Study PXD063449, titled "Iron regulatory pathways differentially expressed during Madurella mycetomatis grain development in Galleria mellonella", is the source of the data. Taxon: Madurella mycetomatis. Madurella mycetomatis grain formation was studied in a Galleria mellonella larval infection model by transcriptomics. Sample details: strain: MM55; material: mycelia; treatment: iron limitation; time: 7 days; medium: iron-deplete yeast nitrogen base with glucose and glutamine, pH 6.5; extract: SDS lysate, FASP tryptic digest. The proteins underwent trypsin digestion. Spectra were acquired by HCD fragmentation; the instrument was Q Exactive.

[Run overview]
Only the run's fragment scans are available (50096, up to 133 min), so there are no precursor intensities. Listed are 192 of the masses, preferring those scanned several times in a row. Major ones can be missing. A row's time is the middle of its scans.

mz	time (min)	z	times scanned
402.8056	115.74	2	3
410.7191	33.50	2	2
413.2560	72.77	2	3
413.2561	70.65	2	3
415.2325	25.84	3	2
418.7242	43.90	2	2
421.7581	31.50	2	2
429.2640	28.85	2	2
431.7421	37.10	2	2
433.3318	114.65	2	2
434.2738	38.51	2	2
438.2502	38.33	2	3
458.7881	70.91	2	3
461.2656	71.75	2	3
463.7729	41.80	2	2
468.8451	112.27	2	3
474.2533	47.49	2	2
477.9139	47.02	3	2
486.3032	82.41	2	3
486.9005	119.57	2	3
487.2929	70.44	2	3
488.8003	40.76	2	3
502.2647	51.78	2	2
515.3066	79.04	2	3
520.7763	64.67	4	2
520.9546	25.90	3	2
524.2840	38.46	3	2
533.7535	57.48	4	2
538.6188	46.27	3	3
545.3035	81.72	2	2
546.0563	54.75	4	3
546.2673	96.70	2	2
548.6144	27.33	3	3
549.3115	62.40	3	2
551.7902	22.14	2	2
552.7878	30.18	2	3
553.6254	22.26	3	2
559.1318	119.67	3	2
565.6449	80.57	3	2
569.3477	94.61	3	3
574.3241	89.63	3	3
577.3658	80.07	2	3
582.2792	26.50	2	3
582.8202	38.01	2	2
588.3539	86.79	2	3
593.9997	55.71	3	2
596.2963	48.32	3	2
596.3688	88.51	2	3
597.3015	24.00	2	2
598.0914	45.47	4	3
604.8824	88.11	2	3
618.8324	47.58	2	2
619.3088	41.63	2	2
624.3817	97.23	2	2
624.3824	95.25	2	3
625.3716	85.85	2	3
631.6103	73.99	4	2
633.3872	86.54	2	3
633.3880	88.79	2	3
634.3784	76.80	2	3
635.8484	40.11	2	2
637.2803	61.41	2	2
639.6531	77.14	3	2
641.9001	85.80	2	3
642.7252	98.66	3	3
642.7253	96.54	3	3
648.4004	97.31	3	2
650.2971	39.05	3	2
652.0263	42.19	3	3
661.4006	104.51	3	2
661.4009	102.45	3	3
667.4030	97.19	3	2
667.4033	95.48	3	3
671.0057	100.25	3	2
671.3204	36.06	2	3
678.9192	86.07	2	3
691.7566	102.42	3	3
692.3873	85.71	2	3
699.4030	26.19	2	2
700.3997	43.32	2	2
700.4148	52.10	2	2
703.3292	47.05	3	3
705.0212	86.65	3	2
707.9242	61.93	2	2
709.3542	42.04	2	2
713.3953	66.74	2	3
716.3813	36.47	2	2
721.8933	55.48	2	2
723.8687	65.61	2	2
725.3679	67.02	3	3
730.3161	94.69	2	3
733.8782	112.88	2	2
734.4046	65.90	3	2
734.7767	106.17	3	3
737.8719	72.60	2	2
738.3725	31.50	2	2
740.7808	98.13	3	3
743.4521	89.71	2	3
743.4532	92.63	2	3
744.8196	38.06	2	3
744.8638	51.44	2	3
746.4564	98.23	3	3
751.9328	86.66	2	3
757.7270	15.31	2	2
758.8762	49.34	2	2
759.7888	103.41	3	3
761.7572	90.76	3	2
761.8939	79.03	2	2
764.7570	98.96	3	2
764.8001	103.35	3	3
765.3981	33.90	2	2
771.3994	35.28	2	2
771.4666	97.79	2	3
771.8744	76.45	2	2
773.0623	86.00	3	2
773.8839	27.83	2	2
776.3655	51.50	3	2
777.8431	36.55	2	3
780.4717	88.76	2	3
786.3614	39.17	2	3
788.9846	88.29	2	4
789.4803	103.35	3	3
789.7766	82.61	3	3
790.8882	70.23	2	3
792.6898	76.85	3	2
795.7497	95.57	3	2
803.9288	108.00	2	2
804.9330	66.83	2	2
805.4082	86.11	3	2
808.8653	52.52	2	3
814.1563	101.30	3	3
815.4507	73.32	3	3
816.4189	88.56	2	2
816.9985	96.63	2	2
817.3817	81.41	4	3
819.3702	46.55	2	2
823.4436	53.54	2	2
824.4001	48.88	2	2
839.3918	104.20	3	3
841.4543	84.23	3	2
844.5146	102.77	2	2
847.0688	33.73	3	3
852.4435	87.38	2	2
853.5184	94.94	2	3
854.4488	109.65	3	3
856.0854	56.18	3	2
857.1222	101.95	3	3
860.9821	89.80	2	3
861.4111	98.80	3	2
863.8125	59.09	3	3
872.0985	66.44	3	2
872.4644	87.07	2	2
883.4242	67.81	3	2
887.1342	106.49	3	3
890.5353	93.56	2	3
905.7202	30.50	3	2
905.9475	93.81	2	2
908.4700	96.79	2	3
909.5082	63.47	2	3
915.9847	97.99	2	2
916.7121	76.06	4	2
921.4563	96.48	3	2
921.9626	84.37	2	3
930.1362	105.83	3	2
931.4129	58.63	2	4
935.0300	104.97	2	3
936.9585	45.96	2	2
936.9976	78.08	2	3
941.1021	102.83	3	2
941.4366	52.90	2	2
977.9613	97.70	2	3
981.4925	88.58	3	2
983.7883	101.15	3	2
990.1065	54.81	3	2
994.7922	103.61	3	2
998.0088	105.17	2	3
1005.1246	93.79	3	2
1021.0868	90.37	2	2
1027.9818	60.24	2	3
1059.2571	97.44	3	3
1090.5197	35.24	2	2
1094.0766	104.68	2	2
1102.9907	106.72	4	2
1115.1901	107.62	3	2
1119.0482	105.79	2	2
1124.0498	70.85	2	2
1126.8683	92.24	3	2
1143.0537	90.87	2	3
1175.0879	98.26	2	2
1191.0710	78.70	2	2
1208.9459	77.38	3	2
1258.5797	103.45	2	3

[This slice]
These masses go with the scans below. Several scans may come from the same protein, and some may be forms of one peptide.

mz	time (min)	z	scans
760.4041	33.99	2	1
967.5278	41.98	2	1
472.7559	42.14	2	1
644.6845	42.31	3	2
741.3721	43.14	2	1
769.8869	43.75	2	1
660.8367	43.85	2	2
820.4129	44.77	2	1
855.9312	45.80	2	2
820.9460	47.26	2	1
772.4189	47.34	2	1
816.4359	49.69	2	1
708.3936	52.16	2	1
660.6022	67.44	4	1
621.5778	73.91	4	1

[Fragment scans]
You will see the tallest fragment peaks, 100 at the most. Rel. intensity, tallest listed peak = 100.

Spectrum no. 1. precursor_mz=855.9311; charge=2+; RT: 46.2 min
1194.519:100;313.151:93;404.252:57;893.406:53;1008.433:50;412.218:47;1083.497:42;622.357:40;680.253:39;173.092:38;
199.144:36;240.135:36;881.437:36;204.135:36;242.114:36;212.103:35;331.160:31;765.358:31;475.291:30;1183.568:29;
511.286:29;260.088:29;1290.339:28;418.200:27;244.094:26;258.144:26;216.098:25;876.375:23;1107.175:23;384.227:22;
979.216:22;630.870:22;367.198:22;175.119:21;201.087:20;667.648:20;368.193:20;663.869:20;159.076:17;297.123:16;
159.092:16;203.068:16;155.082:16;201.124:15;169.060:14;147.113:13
Identified fragments: y1 +K (147.113); y2 +G (204.135); y4 +SI (404.252); y5 +A (475.291); y6 +F (622.357); y9 +SGD (881.437); y11 +SD (1083.497); b2 +AT (173.092); b4 +GT (331.160); b2-H2O (155.082); b3-H2O (212.103); b4-H2O (313.151); b5-H2O (412.218); b6-H2O (511.286); int GTV-H2O (240.135); int GTV (258.144); int DSG (260.088)
Peptide matches:
- ATGTVVVSDSGDFASIGK 99%
Protein: Transaldolase (MMYC01_207653, A0A175VW03)

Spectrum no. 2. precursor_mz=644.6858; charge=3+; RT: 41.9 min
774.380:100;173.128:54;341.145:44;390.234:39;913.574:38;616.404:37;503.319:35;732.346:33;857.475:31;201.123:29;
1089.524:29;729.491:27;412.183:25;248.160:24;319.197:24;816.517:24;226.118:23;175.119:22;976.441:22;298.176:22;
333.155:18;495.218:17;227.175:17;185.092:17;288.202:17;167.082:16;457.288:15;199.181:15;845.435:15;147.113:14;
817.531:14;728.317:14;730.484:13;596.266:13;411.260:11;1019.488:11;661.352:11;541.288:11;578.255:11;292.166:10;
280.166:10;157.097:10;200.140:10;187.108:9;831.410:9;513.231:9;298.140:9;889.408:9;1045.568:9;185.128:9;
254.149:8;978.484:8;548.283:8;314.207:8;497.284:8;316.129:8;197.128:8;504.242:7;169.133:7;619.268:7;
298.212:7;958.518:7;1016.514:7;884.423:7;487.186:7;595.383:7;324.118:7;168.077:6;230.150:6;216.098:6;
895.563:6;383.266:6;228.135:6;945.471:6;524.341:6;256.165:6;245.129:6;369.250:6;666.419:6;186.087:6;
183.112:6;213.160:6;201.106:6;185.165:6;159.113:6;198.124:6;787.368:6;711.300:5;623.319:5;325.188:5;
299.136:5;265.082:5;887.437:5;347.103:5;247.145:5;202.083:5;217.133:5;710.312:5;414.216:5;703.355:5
Identified fragments: y1 +K (147.113); y2 +T (248.160); y3 +A (319.197); y4 +A (390.234); y5 +L (503.319); y6 +I (616.404); y7 +L (729.491); y8 +S (816.517); y9 +P (913.574); y9 2+ (457.288); b2 +YK (292.166); b9 (1019.488); y2-H2O (230.150); y4-NH3 2+ (187.108); y9-H2O (895.563); b7-NH3 (787.368); b8-H2O (887.437); int LAA (256.165); int PSL-H2O (280.166); int PSL (298.176); int ILA (298.212); int NPS (299.136); int SLI (314.207); int PQD (341.145); int ILAA (369.250); int PSLI (411.260); int PQDA (412.183); int PQDAT (513.231); int PSLIL (524.341); int PSLILA (595.383)
Peptide matches:
- YKPQDATTNPSLILAATK 99%
Protein: Transaldolase (MMYC01_207653, A0A175VW03)

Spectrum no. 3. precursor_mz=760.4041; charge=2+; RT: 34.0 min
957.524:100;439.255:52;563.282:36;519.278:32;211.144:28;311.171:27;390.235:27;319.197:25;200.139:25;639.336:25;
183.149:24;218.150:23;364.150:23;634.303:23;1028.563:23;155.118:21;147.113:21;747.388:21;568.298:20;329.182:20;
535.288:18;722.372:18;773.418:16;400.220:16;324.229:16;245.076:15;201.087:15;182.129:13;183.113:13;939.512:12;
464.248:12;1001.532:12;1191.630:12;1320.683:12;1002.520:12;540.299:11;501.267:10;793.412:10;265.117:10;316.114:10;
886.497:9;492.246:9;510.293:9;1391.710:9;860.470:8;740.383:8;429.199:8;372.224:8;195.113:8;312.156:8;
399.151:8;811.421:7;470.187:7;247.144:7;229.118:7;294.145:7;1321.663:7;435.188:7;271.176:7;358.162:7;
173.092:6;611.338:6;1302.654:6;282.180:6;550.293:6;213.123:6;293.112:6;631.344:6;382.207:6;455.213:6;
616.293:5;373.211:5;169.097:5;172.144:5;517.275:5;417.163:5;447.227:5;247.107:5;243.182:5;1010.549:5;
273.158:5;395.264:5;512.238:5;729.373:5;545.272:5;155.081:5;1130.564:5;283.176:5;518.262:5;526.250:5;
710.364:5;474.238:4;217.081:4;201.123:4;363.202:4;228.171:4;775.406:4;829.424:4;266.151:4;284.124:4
Identified fragments: y1 +K (147.113); y2 +A (218.150); y3 +T (319.197); y4 +A (390.235); y5 +E (519.278); y6 +D (634.303); y7 +L (747.388); y8 +L (860.470); y9 +P (957.524); y10 +A (1028.563); y11 +Y (1191.630); y13 +AE (1391.710); b2 +KA (200.139); b3 +E (329.182); b4 +Y (492.246); b5 +A (563.282); b7 +PL (773.418); b8 +L (886.497); b9 +D (1001.532); b9 2+ (501.267); b10 +E (1130.564); b12 +AT (1302.654); y2-NH3 (201.123); y4-H2O (372.224); y4-NH3 (373.211); y6-H2O (616.293); y7-H2O (729.373); y9-H2O (939.512); y10-H2O (1010.549); b2-H2O (182.129); b2-NH3 (183.113); b3-H2O (311.171); b3-NH3 (312.156); b4-H2O (474.238); b5-H2O (545.272); a2 (172.144); a4 (464.248); a5 (535.288); int AT-H2O (155.081); int AP (169.097); int AT (173.092); int PL-CO (183.149); int AE (201.087); int PL (211.144); int DE-CO (217.081); int LD (229.118); int DE (245.076); int EY-CO (265.117); int APL (282.180); int EY (293.112); int DEA (316.114); int PLL (324.229); int LDE (358.162); int AEY (364.150); int APLL (395.264); int DEAT (417.163); int LDEA (429.199); int AEYA (435.188); int PLLD (439.255); int PLLDE (568.298); int PLLDEA (639.336)
Peptide matches:
- KAEYAPLLDEATAK 99%
Protein: Transaldolase (MMYC01_207653, A0A175VW03)

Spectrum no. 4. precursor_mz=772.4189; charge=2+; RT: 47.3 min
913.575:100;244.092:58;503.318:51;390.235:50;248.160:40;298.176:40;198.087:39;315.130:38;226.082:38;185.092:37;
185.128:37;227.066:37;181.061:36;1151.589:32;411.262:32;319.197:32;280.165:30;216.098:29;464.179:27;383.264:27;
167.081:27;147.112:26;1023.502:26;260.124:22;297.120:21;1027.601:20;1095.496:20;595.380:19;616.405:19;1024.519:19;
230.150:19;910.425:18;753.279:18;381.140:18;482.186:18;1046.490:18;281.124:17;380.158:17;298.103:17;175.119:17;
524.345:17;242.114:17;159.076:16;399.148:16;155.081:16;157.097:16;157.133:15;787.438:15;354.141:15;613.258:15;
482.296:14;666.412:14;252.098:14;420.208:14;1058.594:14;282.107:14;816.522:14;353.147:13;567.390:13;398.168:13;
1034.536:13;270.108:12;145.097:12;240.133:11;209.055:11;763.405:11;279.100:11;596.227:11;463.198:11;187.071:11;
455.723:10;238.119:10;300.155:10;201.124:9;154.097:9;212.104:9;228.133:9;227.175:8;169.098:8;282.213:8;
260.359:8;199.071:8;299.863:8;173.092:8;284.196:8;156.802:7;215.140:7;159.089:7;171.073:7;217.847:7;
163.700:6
Compared with scan 2, this peptide measures about 388.21 Da lighter. Shared peaks include that scan's y1, y2, y3, y4, y5, y6, y8 and y9.
Identified fragments: y1 +K (147.112); y2 +T (248.160); y3 +A (319.197); y4 +A (390.235); y5 +L (503.318); y6 +I (616.405); y8 +SL (816.522); y9 +P (913.575); y10 +N (1027.601); b2 +QD (244.092); b3 +A (315.130); y2-H2O (230.150); b2-H2O (226.082); b2-NH3 (227.066); b3-H2O (297.120); b3-NH3 (298.103); b4-H2O (398.168); b4-NH3 (399.148); b6-H2O (613.258); b9-H2O (910.425); b10-H2O (1023.502); a2 (216.098); p-H2O 2+ (763.405); int PSL-H2O (280.165); int PSL (298.176); int PSLI (411.262); int PSLIL (524.345); int PSLILA (595.380)
Peptide matches:
- QDATTNPSLILAATK 99%
Protein: Transaldolase (MMYC01_207653, A0A175VW03)

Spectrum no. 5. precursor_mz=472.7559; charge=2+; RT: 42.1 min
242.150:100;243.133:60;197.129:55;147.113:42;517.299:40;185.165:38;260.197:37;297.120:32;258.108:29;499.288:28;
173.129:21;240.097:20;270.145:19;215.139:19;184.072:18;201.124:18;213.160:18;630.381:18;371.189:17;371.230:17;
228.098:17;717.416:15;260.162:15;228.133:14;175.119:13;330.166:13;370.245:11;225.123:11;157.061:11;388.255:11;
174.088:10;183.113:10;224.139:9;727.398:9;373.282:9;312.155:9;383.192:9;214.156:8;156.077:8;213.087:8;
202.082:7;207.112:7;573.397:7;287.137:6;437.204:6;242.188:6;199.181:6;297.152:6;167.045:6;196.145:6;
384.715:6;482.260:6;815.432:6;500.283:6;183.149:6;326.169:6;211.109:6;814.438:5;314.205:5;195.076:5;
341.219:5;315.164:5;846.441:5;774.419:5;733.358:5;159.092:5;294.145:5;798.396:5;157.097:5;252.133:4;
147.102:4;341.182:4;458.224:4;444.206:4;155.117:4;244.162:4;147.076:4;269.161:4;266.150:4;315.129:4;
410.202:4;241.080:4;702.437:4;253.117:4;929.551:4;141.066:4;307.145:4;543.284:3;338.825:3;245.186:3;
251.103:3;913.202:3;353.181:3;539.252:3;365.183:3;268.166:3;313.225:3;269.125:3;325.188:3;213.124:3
Identified fragments: y1 +K (147.113); y2 +L (260.197); y3 +Q (388.255); y4 +E (517.299); y5 +L (630.381); y6 +S (717.416); b2 +[Acetyl]-AN (228.098); b3 +S (315.129); b7 (798.396); y2-H2O (242.188); y3-H2O (370.245); y3-NH3 (371.230); y4-H2O (499.288); b3-H2O (297.120); b4-H2O (410.202); a3 (287.137); int SLE-H2O (312.155); int NSL (315.164); int SLE (330.166); int LEQ-H2O (353.181); int LEQ (371.189); int NSLE (444.206); int SLEQ (458.224)
Peptide matches:
- [Acetyl]-ANSLEQLK 99%
Protein: Transaldolase (MMYC01_207653, A0A175VW03)

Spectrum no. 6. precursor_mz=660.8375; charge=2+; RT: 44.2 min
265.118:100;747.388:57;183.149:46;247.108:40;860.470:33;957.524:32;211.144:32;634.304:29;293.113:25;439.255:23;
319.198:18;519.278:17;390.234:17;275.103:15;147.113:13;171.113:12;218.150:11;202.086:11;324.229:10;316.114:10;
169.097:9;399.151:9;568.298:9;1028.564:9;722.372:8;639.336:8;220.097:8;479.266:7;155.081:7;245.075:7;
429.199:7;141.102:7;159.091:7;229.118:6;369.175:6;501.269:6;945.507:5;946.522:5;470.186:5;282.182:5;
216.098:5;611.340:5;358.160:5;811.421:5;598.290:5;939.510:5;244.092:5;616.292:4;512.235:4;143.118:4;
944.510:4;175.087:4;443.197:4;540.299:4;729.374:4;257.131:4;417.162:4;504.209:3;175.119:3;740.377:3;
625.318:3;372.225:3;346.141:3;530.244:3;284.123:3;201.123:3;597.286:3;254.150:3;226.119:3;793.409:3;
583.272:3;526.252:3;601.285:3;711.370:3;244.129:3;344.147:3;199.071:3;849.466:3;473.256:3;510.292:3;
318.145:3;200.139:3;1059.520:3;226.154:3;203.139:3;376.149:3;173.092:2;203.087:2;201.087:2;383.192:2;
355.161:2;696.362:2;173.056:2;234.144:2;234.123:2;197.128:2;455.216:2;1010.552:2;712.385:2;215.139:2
Against scan 3, the neutral mass is about 199.13 Da lighter. Recurring here: scan 3's y3, y4, y5, y6, y7, y8, y9 and y10. Moved by the same mass: that scan's b4 to 293.113 (b2 here).
Identified fragments: y1 +K (147.113); y2 +A (218.150); y3 +T (319.198); y4 +A (390.234); y5 +E (519.278); y6 +D (634.304); y7 +L (747.388); y8 +L (860.470); y9 +P (957.524); y9 2+ (479.266); y10 +A (1028.564); b2 +EY (293.113); y2-H2O (200.139); y2-NH3 (201.123); y4-H2O (372.225); y5-H2O (501.269); y6-H2O (616.292); y7-H2O (729.374); y9-H2O (939.510); y10-H2O (1010.552); b2-H2O (275.103); b3-H2O (346.141); b4-H2O (443.197); a2 (265.118); int AP-CO (141.102); int AT-H2O (155.081); int AP (169.097); int AT (173.092); int PL-CO (183.149); int EA (201.087); int PL (211.144); int ATA-H2O (226.119); int LD (229.118); int ATA (244.129); int DE (245.075); int APL (282.182); int DEA (316.114); int PLL (324.229); int LDE (358.160); int DEAT (417.162); int LDEA (429.199); int PLLD (439.255); int PLLDE (568.298); int PLLDEA (639.336)
Peptide matches:
- EYAPLLDEATAK 99%
Protein: Transaldolase (MMYC01_207653, A0A175VW03)

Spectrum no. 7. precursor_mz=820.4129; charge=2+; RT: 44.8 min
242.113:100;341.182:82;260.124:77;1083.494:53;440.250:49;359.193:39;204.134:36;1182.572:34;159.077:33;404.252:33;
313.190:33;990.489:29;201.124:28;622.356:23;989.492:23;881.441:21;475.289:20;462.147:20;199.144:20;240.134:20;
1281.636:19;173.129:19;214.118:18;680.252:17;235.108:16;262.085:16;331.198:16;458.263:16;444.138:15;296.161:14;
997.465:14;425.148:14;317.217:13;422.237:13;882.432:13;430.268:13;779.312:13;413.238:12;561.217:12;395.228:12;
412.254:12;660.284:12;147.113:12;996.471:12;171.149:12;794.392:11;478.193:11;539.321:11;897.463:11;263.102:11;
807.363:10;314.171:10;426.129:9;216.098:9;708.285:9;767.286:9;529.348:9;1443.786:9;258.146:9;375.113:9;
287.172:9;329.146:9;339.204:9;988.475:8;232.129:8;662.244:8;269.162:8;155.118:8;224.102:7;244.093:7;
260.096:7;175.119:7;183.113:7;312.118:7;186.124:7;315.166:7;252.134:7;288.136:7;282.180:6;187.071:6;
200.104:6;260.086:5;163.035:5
Relative to scan 1, this peptide measures about 71.04 Da lighter. Shared peaks include that scan's y1, y2, y4, y5, y6, y9 and y11. Shifted by that mass: scan 1's b4 to 260.124 (b3 here).
Identified fragments: y1 +K (147.113); y2 +G (204.134); y3 +I (317.217); y4 +S (404.252); y5 +A (475.289); y6 +F (622.356); y8 +GD (794.392); y9 +S (881.441); y10 +D (996.471); y11 +S (1083.494); y12 +V (1182.572); y13 +V (1281.636); b2 +TG (159.077); b3 +T (260.124); b4 +V (359.193); b5 +V (458.263); y2-H2O (186.124); b3-H2O (242.113); b4-H2O (341.182); b5-H2O (440.250); b6-H2O (539.321); a3 (232.129); a4 (331.198); a5 (430.268); int VV-CO (171.149); int TV-CO (173.129); int TV-H2O (183.113); int VV (199.144); int TV (201.124); int DF-CO (235.108); int GTV-H2O (240.134); int GTV (258.146); int DSG (260.086); int DF (263.102); int DSGD (375.113)
Peptide matches:
- TGTVVVSDSGDFASIGK 99%
Protein: Transaldolase (MMYC01_207653, A0A175VW03)

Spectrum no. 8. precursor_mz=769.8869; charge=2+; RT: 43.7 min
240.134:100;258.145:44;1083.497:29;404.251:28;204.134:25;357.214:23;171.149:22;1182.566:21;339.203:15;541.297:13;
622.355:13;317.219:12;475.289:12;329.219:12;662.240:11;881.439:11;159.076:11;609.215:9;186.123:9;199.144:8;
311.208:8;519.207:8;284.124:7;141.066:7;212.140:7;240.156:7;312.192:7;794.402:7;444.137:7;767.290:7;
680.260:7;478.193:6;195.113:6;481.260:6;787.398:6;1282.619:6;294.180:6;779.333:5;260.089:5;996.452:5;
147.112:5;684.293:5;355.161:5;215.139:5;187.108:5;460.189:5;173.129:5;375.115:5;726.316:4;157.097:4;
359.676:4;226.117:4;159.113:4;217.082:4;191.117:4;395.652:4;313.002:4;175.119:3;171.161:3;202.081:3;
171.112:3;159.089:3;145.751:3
Against scan 7, the neutral mass is about 101.05 Da lighter. Shared peaks include scan 7's y3, y4, y5, y6, y8, y9, y11 and y12. Moved by the same mass: that scan's b3 to 159.076 (b2 here), b4 to 258.145 (b3 here), b5 to 357.214 (b4 here).
Identified fragments: y1 +K (147.112); y2 +G (204.134); y3 +I (317.219); y4 +S (404.251); y5 +A (475.289); y6 +F (622.355); y8 +GD (794.402); y9 +S (881.439); y11 +SD (1083.497); y12 +V (1182.566); b2 +GT (159.076); b3 +V (258.145); b4 +V (357.214); y2-H2O (186.123); y2-NH3 (187.108); b2-H2O (141.066); b3-H2O (240.134); b4-H2O (339.203); a4 (329.219); int IG (171.112); int VV-CO (171.149); int VV (199.144); int DSG (260.089); int DSGD (375.115)
Peptide matches:
- GTVVVSDSGDFASIGK 99%
Protein: Transaldolase (MMYC01_207653, A0A175VW03)

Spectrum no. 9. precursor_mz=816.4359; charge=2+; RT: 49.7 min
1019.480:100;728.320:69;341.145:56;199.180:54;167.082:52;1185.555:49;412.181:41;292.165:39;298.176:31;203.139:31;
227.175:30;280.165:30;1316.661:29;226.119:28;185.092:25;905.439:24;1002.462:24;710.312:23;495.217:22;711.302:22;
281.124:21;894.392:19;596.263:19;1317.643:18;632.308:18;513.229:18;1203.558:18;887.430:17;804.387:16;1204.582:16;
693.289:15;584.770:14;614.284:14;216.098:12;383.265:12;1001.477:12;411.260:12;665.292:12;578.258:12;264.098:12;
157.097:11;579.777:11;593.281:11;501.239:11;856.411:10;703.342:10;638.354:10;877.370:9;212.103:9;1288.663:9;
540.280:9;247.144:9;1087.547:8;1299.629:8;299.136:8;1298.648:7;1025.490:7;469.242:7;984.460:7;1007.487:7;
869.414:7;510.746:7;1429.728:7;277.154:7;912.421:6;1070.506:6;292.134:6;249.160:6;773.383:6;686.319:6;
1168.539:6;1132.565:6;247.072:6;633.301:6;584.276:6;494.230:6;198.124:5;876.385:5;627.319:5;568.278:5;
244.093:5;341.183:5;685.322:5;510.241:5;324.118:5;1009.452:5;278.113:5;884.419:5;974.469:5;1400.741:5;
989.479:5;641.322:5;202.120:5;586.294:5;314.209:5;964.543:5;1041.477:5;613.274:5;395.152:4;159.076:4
Against scan 2, this peptide measures about 300.18 Da lighter. Recurring here: scan 2's b2 and b9. Moved by the same mass: scan 2's y5 to 203.139 (y2 here).
Identified fragments: y2 +LA (203.139); b2 +YK (292.165); b5 +PQD (632.308); b6 +A (703.342); b7 +T (804.387); b8 +T (905.439); b9 +N (1019.480); b9 2+ (510.241); b11 +PS (1203.558); b12 +L (1316.661); b13 +I (1429.728); b5-H2O (614.284); b6-H2O (685.322); b6-NH3 (686.319); b8-H2O (887.430); b9-H2O (1001.477); b9-NH3 (1002.462); b9-H2O 2+ (501.239); b11-H2O (1185.555); b11-H2O 2+ (593.281); b12-H2O (1298.648); b12-NH3 (1299.629); int PSL-H2O (280.165); int NPS-H2O (281.124); int PSL (298.176); int NPS (299.136); int SLI (314.209); int PQD (341.145); int PSLI (411.260); int PQDA (412.181); int KPQD (469.242); int PQDAT (513.229)
Peptide matches:
- YKPQDATTNPSLILA 99%
Protein: Transaldolase (MMYC01_207653, A0A175VW03)

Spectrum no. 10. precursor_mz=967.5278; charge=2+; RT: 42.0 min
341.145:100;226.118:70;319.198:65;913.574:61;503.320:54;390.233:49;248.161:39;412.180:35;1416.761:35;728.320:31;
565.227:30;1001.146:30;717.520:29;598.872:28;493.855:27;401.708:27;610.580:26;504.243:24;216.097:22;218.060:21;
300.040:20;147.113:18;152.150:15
Identified fragments: y1 +K (147.113); y2 +T (248.161); y3 +A (319.198); y4 +A (390.233); y5 +L (503.320); y9 (913.574); int PQD (341.145); int PQDA (412.180)
Peptide matches:
- YKPQDATTNPSLILAATK at M+2 90%
Protein: Transaldolase (MMYC01_207653, A0A175VW03)

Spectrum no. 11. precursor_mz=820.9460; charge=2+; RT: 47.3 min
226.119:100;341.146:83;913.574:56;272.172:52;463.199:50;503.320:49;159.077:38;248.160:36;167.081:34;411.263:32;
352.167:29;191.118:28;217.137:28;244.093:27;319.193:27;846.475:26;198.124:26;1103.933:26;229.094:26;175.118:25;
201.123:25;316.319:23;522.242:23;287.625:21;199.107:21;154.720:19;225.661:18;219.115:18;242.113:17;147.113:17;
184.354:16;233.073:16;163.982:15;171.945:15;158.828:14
Relative to scan 4, the neutral mass is about 97.05 Da heavier. Shared peaks include that scan's y1, y2, y5 and y9. Moved by the same mass: that scan's b2 to 341.146 (b3 here).
Identified fragments: y1 +K (147.113); y2 +T (248.160); y5 +LAA (503.320); y9 (913.574); b2 +PQ (226.119); b3 +D (341.146); a2 (198.124); int PSLI (411.263)
Peptide matches:
- PQDATTNPSLILAATK 90%
Protein: Transaldolase (MMYC01_207653, A0A175VW03)

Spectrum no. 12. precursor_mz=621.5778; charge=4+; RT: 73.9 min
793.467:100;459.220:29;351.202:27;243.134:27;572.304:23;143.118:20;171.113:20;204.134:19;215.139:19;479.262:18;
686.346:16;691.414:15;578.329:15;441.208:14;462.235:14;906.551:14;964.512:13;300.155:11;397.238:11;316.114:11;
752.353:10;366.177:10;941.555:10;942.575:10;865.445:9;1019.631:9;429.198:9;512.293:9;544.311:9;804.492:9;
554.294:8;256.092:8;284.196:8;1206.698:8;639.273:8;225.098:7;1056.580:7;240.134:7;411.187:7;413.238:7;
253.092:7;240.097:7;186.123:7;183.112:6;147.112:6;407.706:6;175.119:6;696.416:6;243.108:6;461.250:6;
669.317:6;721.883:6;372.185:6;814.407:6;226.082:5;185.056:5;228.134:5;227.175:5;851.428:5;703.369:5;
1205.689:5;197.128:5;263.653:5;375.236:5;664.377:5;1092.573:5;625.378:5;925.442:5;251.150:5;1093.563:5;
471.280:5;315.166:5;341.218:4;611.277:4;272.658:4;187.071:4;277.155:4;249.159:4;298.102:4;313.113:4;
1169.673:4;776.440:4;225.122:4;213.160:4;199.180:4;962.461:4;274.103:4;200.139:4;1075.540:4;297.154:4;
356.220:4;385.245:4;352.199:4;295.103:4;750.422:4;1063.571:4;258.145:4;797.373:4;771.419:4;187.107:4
Identified fragments: y1 +K (147.112); y2 +G (204.134); y3 +F (351.202); y4 +Q (479.262); y4 2+ (240.134); y5 +V (578.329); y6 +L (691.414); y7 +L (804.492); y8 +H (941.555); y8 2+ (471.280); y9 +D (1056.580); y10 +L (1169.673); y12 2+ +SA (664.377); y13 2+ +D (721.883); y14 2+ +V (771.419); b2 +KE (258.145); b3 +G (315.166); b4 +G (372.185); b5 +S (459.220); b6 +I (572.304); b7 +N (686.346); b8 +Q (814.407); b8 2+ (407.706); y2-H2O (186.123); y2-NH3 (187.107); y4-H2O (461.250); y4-NH3 (462.235); b3-H2O (297.154); b5-H2O (441.208); b6-H2O (554.294); b7-NH3 (669.317); b8-NH3 (797.373); b9-NH3 (925.442); a6 (544.311); int DSA-H2O (256.092); int DSA (274.103); int ALD (300.155); int LVQ (341.218); int LDH (366.177)
Peptide matches:
- KEGGSINQQVDSALDHLLVQFGK 99%
Protein: Transaldolase (MMYC01_207653, A0A175VW03)

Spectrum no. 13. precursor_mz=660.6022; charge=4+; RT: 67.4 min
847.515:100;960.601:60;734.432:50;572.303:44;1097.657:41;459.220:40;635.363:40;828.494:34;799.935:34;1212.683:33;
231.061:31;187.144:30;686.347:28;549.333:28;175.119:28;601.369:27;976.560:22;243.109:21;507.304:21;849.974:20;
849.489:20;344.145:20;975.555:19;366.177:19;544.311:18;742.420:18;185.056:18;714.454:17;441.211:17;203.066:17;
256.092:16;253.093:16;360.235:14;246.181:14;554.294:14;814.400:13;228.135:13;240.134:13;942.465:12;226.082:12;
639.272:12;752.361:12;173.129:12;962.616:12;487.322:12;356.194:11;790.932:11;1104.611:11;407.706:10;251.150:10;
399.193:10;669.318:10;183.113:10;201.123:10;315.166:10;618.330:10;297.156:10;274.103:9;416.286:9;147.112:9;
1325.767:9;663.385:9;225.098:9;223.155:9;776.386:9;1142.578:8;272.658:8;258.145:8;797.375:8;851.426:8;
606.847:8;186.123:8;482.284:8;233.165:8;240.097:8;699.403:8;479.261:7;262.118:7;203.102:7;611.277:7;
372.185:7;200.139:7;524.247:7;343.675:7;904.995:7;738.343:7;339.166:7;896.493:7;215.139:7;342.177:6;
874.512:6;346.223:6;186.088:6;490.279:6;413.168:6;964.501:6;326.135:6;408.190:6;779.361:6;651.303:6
Compared with scan 12, this peptide measures about 156.10 Da heavier. The peaks in common include that scan's b2, b3, b4, b5, b6, b7, b8 and b8 2+. Moved by the same mass: scan 12's y2 to 360.235 (y3 here), y3 to 507.304 (y4 here), y4 to 635.363 (y5 here), y5 to 734.432 (y6 here), y6 to 847.515 (y7 here).
Identified fragments: y1 +R (175.119); y3 +GK (360.235); y4 +F (507.304); y5 +Q (635.363); y6 +V (734.432); y7 +L (847.515); y8 +L (960.601); y9 +H (1097.657); y9 2+ (549.333); y10 +D (1212.683); y10 2+ (606.847); y11 +L (1325.767); y11 2+ (663.385); y13 2+ +SA (742.420); y14 2+ +D (799.935); b2 +KE (258.145); b3 +G (315.166); b4 +G (372.185); b5 +S (459.220); b6 +I (572.303); b7 +N (686.347); b7 2+ (343.675); b8 +Q (814.400); b8 2+ (407.706); b9 +Q (942.465); y4-NH3 (490.279); y5-NH3 (618.330); y14-H2O 2+ (790.932); b2-H2O (240.134); b3-H2O (297.156); b5-H2O (441.211); b6-H2O (554.294); b7-NH3 (669.318); b8-NH3 (797.375); b8-NH3 2+ (399.193); a6 (544.311); int SI-CO (173.129); int SI-H2O (183.113); int DS-H2O (185.056); int GK (186.123); int IN-CO (200.139); int SI (201.123); int DS (203.066); int HL-CO (223.155); int DH-CO (225.098); int IN (228.135); int NQ (243.109); int HL (251.150); int DH (253.093); int DSA-H2O (256.092); int DSA (274.103); int INQ (356.194); int LDH (366.177); int LDHL (479.261)
Peptide matches:
- KEGGSINQQVDSALDHLLVQFGKR 99%
Protein: Transaldolase (MMYC01_207653, A0A175VW03)
Probable co-eluting peptide: DDLFNINAGIVK (2+), giving y1 (147.112); b2 (231.061); y2 (246.181); b3 (344.145); y4 (416.286); y5 (487.322); y6 (601.369); y7 (714.454); y8 (828.494); y9 (975.555)

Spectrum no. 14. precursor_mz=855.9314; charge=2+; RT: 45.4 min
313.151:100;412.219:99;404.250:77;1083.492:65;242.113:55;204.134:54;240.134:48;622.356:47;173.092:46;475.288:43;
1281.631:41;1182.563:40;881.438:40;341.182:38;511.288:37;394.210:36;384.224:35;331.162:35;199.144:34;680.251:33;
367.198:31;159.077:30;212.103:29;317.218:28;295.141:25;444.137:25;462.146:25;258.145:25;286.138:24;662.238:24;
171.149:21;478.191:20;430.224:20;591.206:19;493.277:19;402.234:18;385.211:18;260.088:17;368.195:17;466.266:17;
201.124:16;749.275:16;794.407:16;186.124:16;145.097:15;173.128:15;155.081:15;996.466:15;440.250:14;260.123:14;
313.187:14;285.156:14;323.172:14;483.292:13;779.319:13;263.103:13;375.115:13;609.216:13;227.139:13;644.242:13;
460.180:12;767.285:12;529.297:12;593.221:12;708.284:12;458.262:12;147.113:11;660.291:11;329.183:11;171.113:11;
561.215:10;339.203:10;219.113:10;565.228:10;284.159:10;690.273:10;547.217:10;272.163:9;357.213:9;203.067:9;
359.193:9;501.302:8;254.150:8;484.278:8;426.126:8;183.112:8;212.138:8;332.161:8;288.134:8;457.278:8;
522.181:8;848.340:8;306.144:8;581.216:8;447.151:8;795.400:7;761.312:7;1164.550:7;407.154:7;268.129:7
Same precursor as scan 1. Recurring here: scan 1's b4, y1, y2, y4, y5, y6, y9 and y11.
Identified fragments: y1 +K (147.113); y2 +G (204.134); y3 +I (317.218); y4 +S (404.250); y5 +A (475.288); y6 +F (622.356); y8 +GD (794.407); y9 +S (881.438); y10 +D (996.466); y11 +S (1083.492); y12 +V (1182.563); y13 +V (1281.631); b2 +AT (173.092); b4 +GT (331.162); b6 +VV (529.297); y2-H2O (186.124); y5-H2O (457.278); y5-NH3 (458.262); y12-H2O (1164.550); b2-H2O (155.081); b3-H2O (212.103); b4-H2O (313.151); b5-H2O (412.219); b6-H2O (511.288); a2 (145.097); a6 (501.302); int TG (159.077); int IG (171.113); int VV-CO (171.149); int TV-CO (173.128); int TV-H2O (183.112); int VV (199.144); int TV (201.124); int SD (203.067); int FA (219.113); int GTV-H2O (240.134); int TGT-H2O (242.113); int ASI-H2O (254.150); int GTV (258.145); int DSG (260.088); int TGT (260.123); int DF (263.103); int ASI (272.163); int FAS-H2O (288.134); int FAS (306.144); int ASIG (329.183); int GTVV (357.213); int TGTV (359.193); int DSGD (375.115); int SGDF (407.154)
Peptide matches:
- ATGTVVVSDSGDFASIGK 99%
Protein: Transaldolase (MMYC01_207653, A0A175VW03)

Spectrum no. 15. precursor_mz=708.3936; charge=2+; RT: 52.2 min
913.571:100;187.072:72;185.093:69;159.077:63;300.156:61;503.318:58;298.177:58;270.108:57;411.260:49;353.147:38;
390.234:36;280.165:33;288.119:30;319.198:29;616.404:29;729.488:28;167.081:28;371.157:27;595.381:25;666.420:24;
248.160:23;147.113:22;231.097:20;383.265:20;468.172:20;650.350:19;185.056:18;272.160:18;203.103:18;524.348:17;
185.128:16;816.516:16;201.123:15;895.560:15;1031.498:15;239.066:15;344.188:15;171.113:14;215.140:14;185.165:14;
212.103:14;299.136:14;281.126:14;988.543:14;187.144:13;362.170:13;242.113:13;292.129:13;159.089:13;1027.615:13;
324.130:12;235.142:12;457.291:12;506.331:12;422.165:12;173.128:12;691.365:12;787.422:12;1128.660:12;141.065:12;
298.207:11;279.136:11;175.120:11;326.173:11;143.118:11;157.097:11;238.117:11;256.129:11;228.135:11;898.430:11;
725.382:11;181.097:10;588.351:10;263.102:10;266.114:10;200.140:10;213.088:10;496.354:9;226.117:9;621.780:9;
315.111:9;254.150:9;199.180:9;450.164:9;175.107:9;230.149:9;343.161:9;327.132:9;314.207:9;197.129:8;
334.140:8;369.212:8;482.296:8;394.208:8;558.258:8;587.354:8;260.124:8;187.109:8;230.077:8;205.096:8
Compared with scan 4, this peptide measures about 128.05 Da lighter. Shared peaks include that scan's y2, y3, y4, y5, y6, y8, y9 and y10.
Identified fragments: y1 +K (147.113); y2 +T (248.160); y3 +A (319.198); y4 +A (390.234); y5 +L (503.318); y6 +I (616.404); y7 +L (729.488); y8 +S (816.516); y9 +P (913.571); y9 2+ (457.291); y10 +N (1027.615); y11 +T (1128.660); b2 +DA (187.072); b3 +T (288.119); y2-H2O (230.149); y9-H2O (895.560); b3-H2O (270.108); b4-H2O (371.157); a2 (159.077); a3 (260.124); int PSL-H2O (280.165); int NPS-H2O (281.126); int PSL (298.177); int NPS (299.136); int SLI (314.207); int PSLI (411.260); int PSLIL (524.348); int PSLILA (595.381)
Peptide matches:
- DATTNPSLILAATK 99%
Protein: Transaldolase (MMYC01_207653, A0A175VW03)

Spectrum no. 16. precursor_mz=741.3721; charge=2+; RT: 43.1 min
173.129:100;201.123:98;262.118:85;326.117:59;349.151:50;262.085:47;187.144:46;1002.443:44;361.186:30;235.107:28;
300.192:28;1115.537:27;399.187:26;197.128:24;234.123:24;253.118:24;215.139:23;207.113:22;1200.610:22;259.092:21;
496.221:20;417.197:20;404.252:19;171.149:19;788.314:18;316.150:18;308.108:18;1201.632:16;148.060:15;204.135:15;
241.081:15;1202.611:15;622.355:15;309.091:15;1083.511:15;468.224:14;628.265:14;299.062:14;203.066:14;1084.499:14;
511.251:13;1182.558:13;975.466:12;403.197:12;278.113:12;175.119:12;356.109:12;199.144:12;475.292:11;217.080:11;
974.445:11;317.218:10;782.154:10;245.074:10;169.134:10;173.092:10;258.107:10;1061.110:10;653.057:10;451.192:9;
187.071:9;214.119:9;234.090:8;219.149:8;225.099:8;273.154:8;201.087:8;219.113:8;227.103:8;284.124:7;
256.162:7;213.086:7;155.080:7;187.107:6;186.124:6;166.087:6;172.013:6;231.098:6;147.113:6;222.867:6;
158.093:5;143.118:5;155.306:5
Relative to scan 8, this peptide measures about 57.03 Da lighter. Recurring here: scan 8's y1, y2, y3, y4, y5, y6 and y12. Moved by the same mass: scan 8's b4 to 300.192 (b3 here).
Identified fragments: y1 +K (147.113); y2 +G (204.135); y3 +I (317.218); y4 +S (404.252); y5 +A (475.292); y6 +F (622.355); y12 (1182.558); b2 +TV (201.123); b3 +V (300.192); y2-H2O (186.124); y2-NH3 (187.107); a2 (173.129)
Peptide matches:
- TVVVSDSGDFASIGK 90%
Protein: Transaldolase (MMYC01_207653, A0A175VW03)

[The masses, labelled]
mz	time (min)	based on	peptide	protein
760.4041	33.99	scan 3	KAEYAPLLDEATAK	Transaldolase (A0A175VW03)
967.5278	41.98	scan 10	YKPQDATTNPSLILAATK at M+2	Transaldolase (A0A175VW03)
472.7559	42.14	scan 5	[Acetyl]-ANSLEQLK	Transaldolase (A0A175VW03)
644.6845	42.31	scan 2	YKPQDATTNPSLILAATK	Transaldolase (A0A175VW03)
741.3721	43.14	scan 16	TVVVSDSGDFASIGK	Transaldolase (A0A175VW03)
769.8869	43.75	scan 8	GTVVVSDSGDFASIGK	Transaldolase (A0A175VW03)
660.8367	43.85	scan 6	EYAPLLDEATAK	Transaldolase (A0A175VW03)
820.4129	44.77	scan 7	TGTVVVSDSGDFASIGK	Transaldolase (A0A175VW03)
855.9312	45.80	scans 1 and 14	ATGTVVVSDSGDFASIGK	Transaldolase (A0A175VW03)
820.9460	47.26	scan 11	PQDATTNPSLILAATK	Transaldolase (A0A175VW03)
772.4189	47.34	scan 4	QDATTNPSLILAATK	Transaldolase (A0A175VW03)
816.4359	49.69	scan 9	YKPQDATTNPSLILA	Transaldolase (A0A175VW03)
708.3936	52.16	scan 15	DATTNPSLILAATK	Transaldolase (A0A175VW03)
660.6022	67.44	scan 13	KEGGSINQQVDSALDHLLVQFGKR	Transaldolase (A0A175VW03)
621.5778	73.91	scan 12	KEGGSINQQVDSALDHLLVQFGK	Transaldolase (A0A175VW03)

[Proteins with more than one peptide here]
- Scans 1, 2, 3, 4, 5, 6, 7, 8, 9, 10, 11, 12, 13, 14, 15 and 16: 14 peptides of Transaldolase (MMYC01_207653, A0A175VW03). These scans cover residues 2-59 and 62-85 of its 326 residues.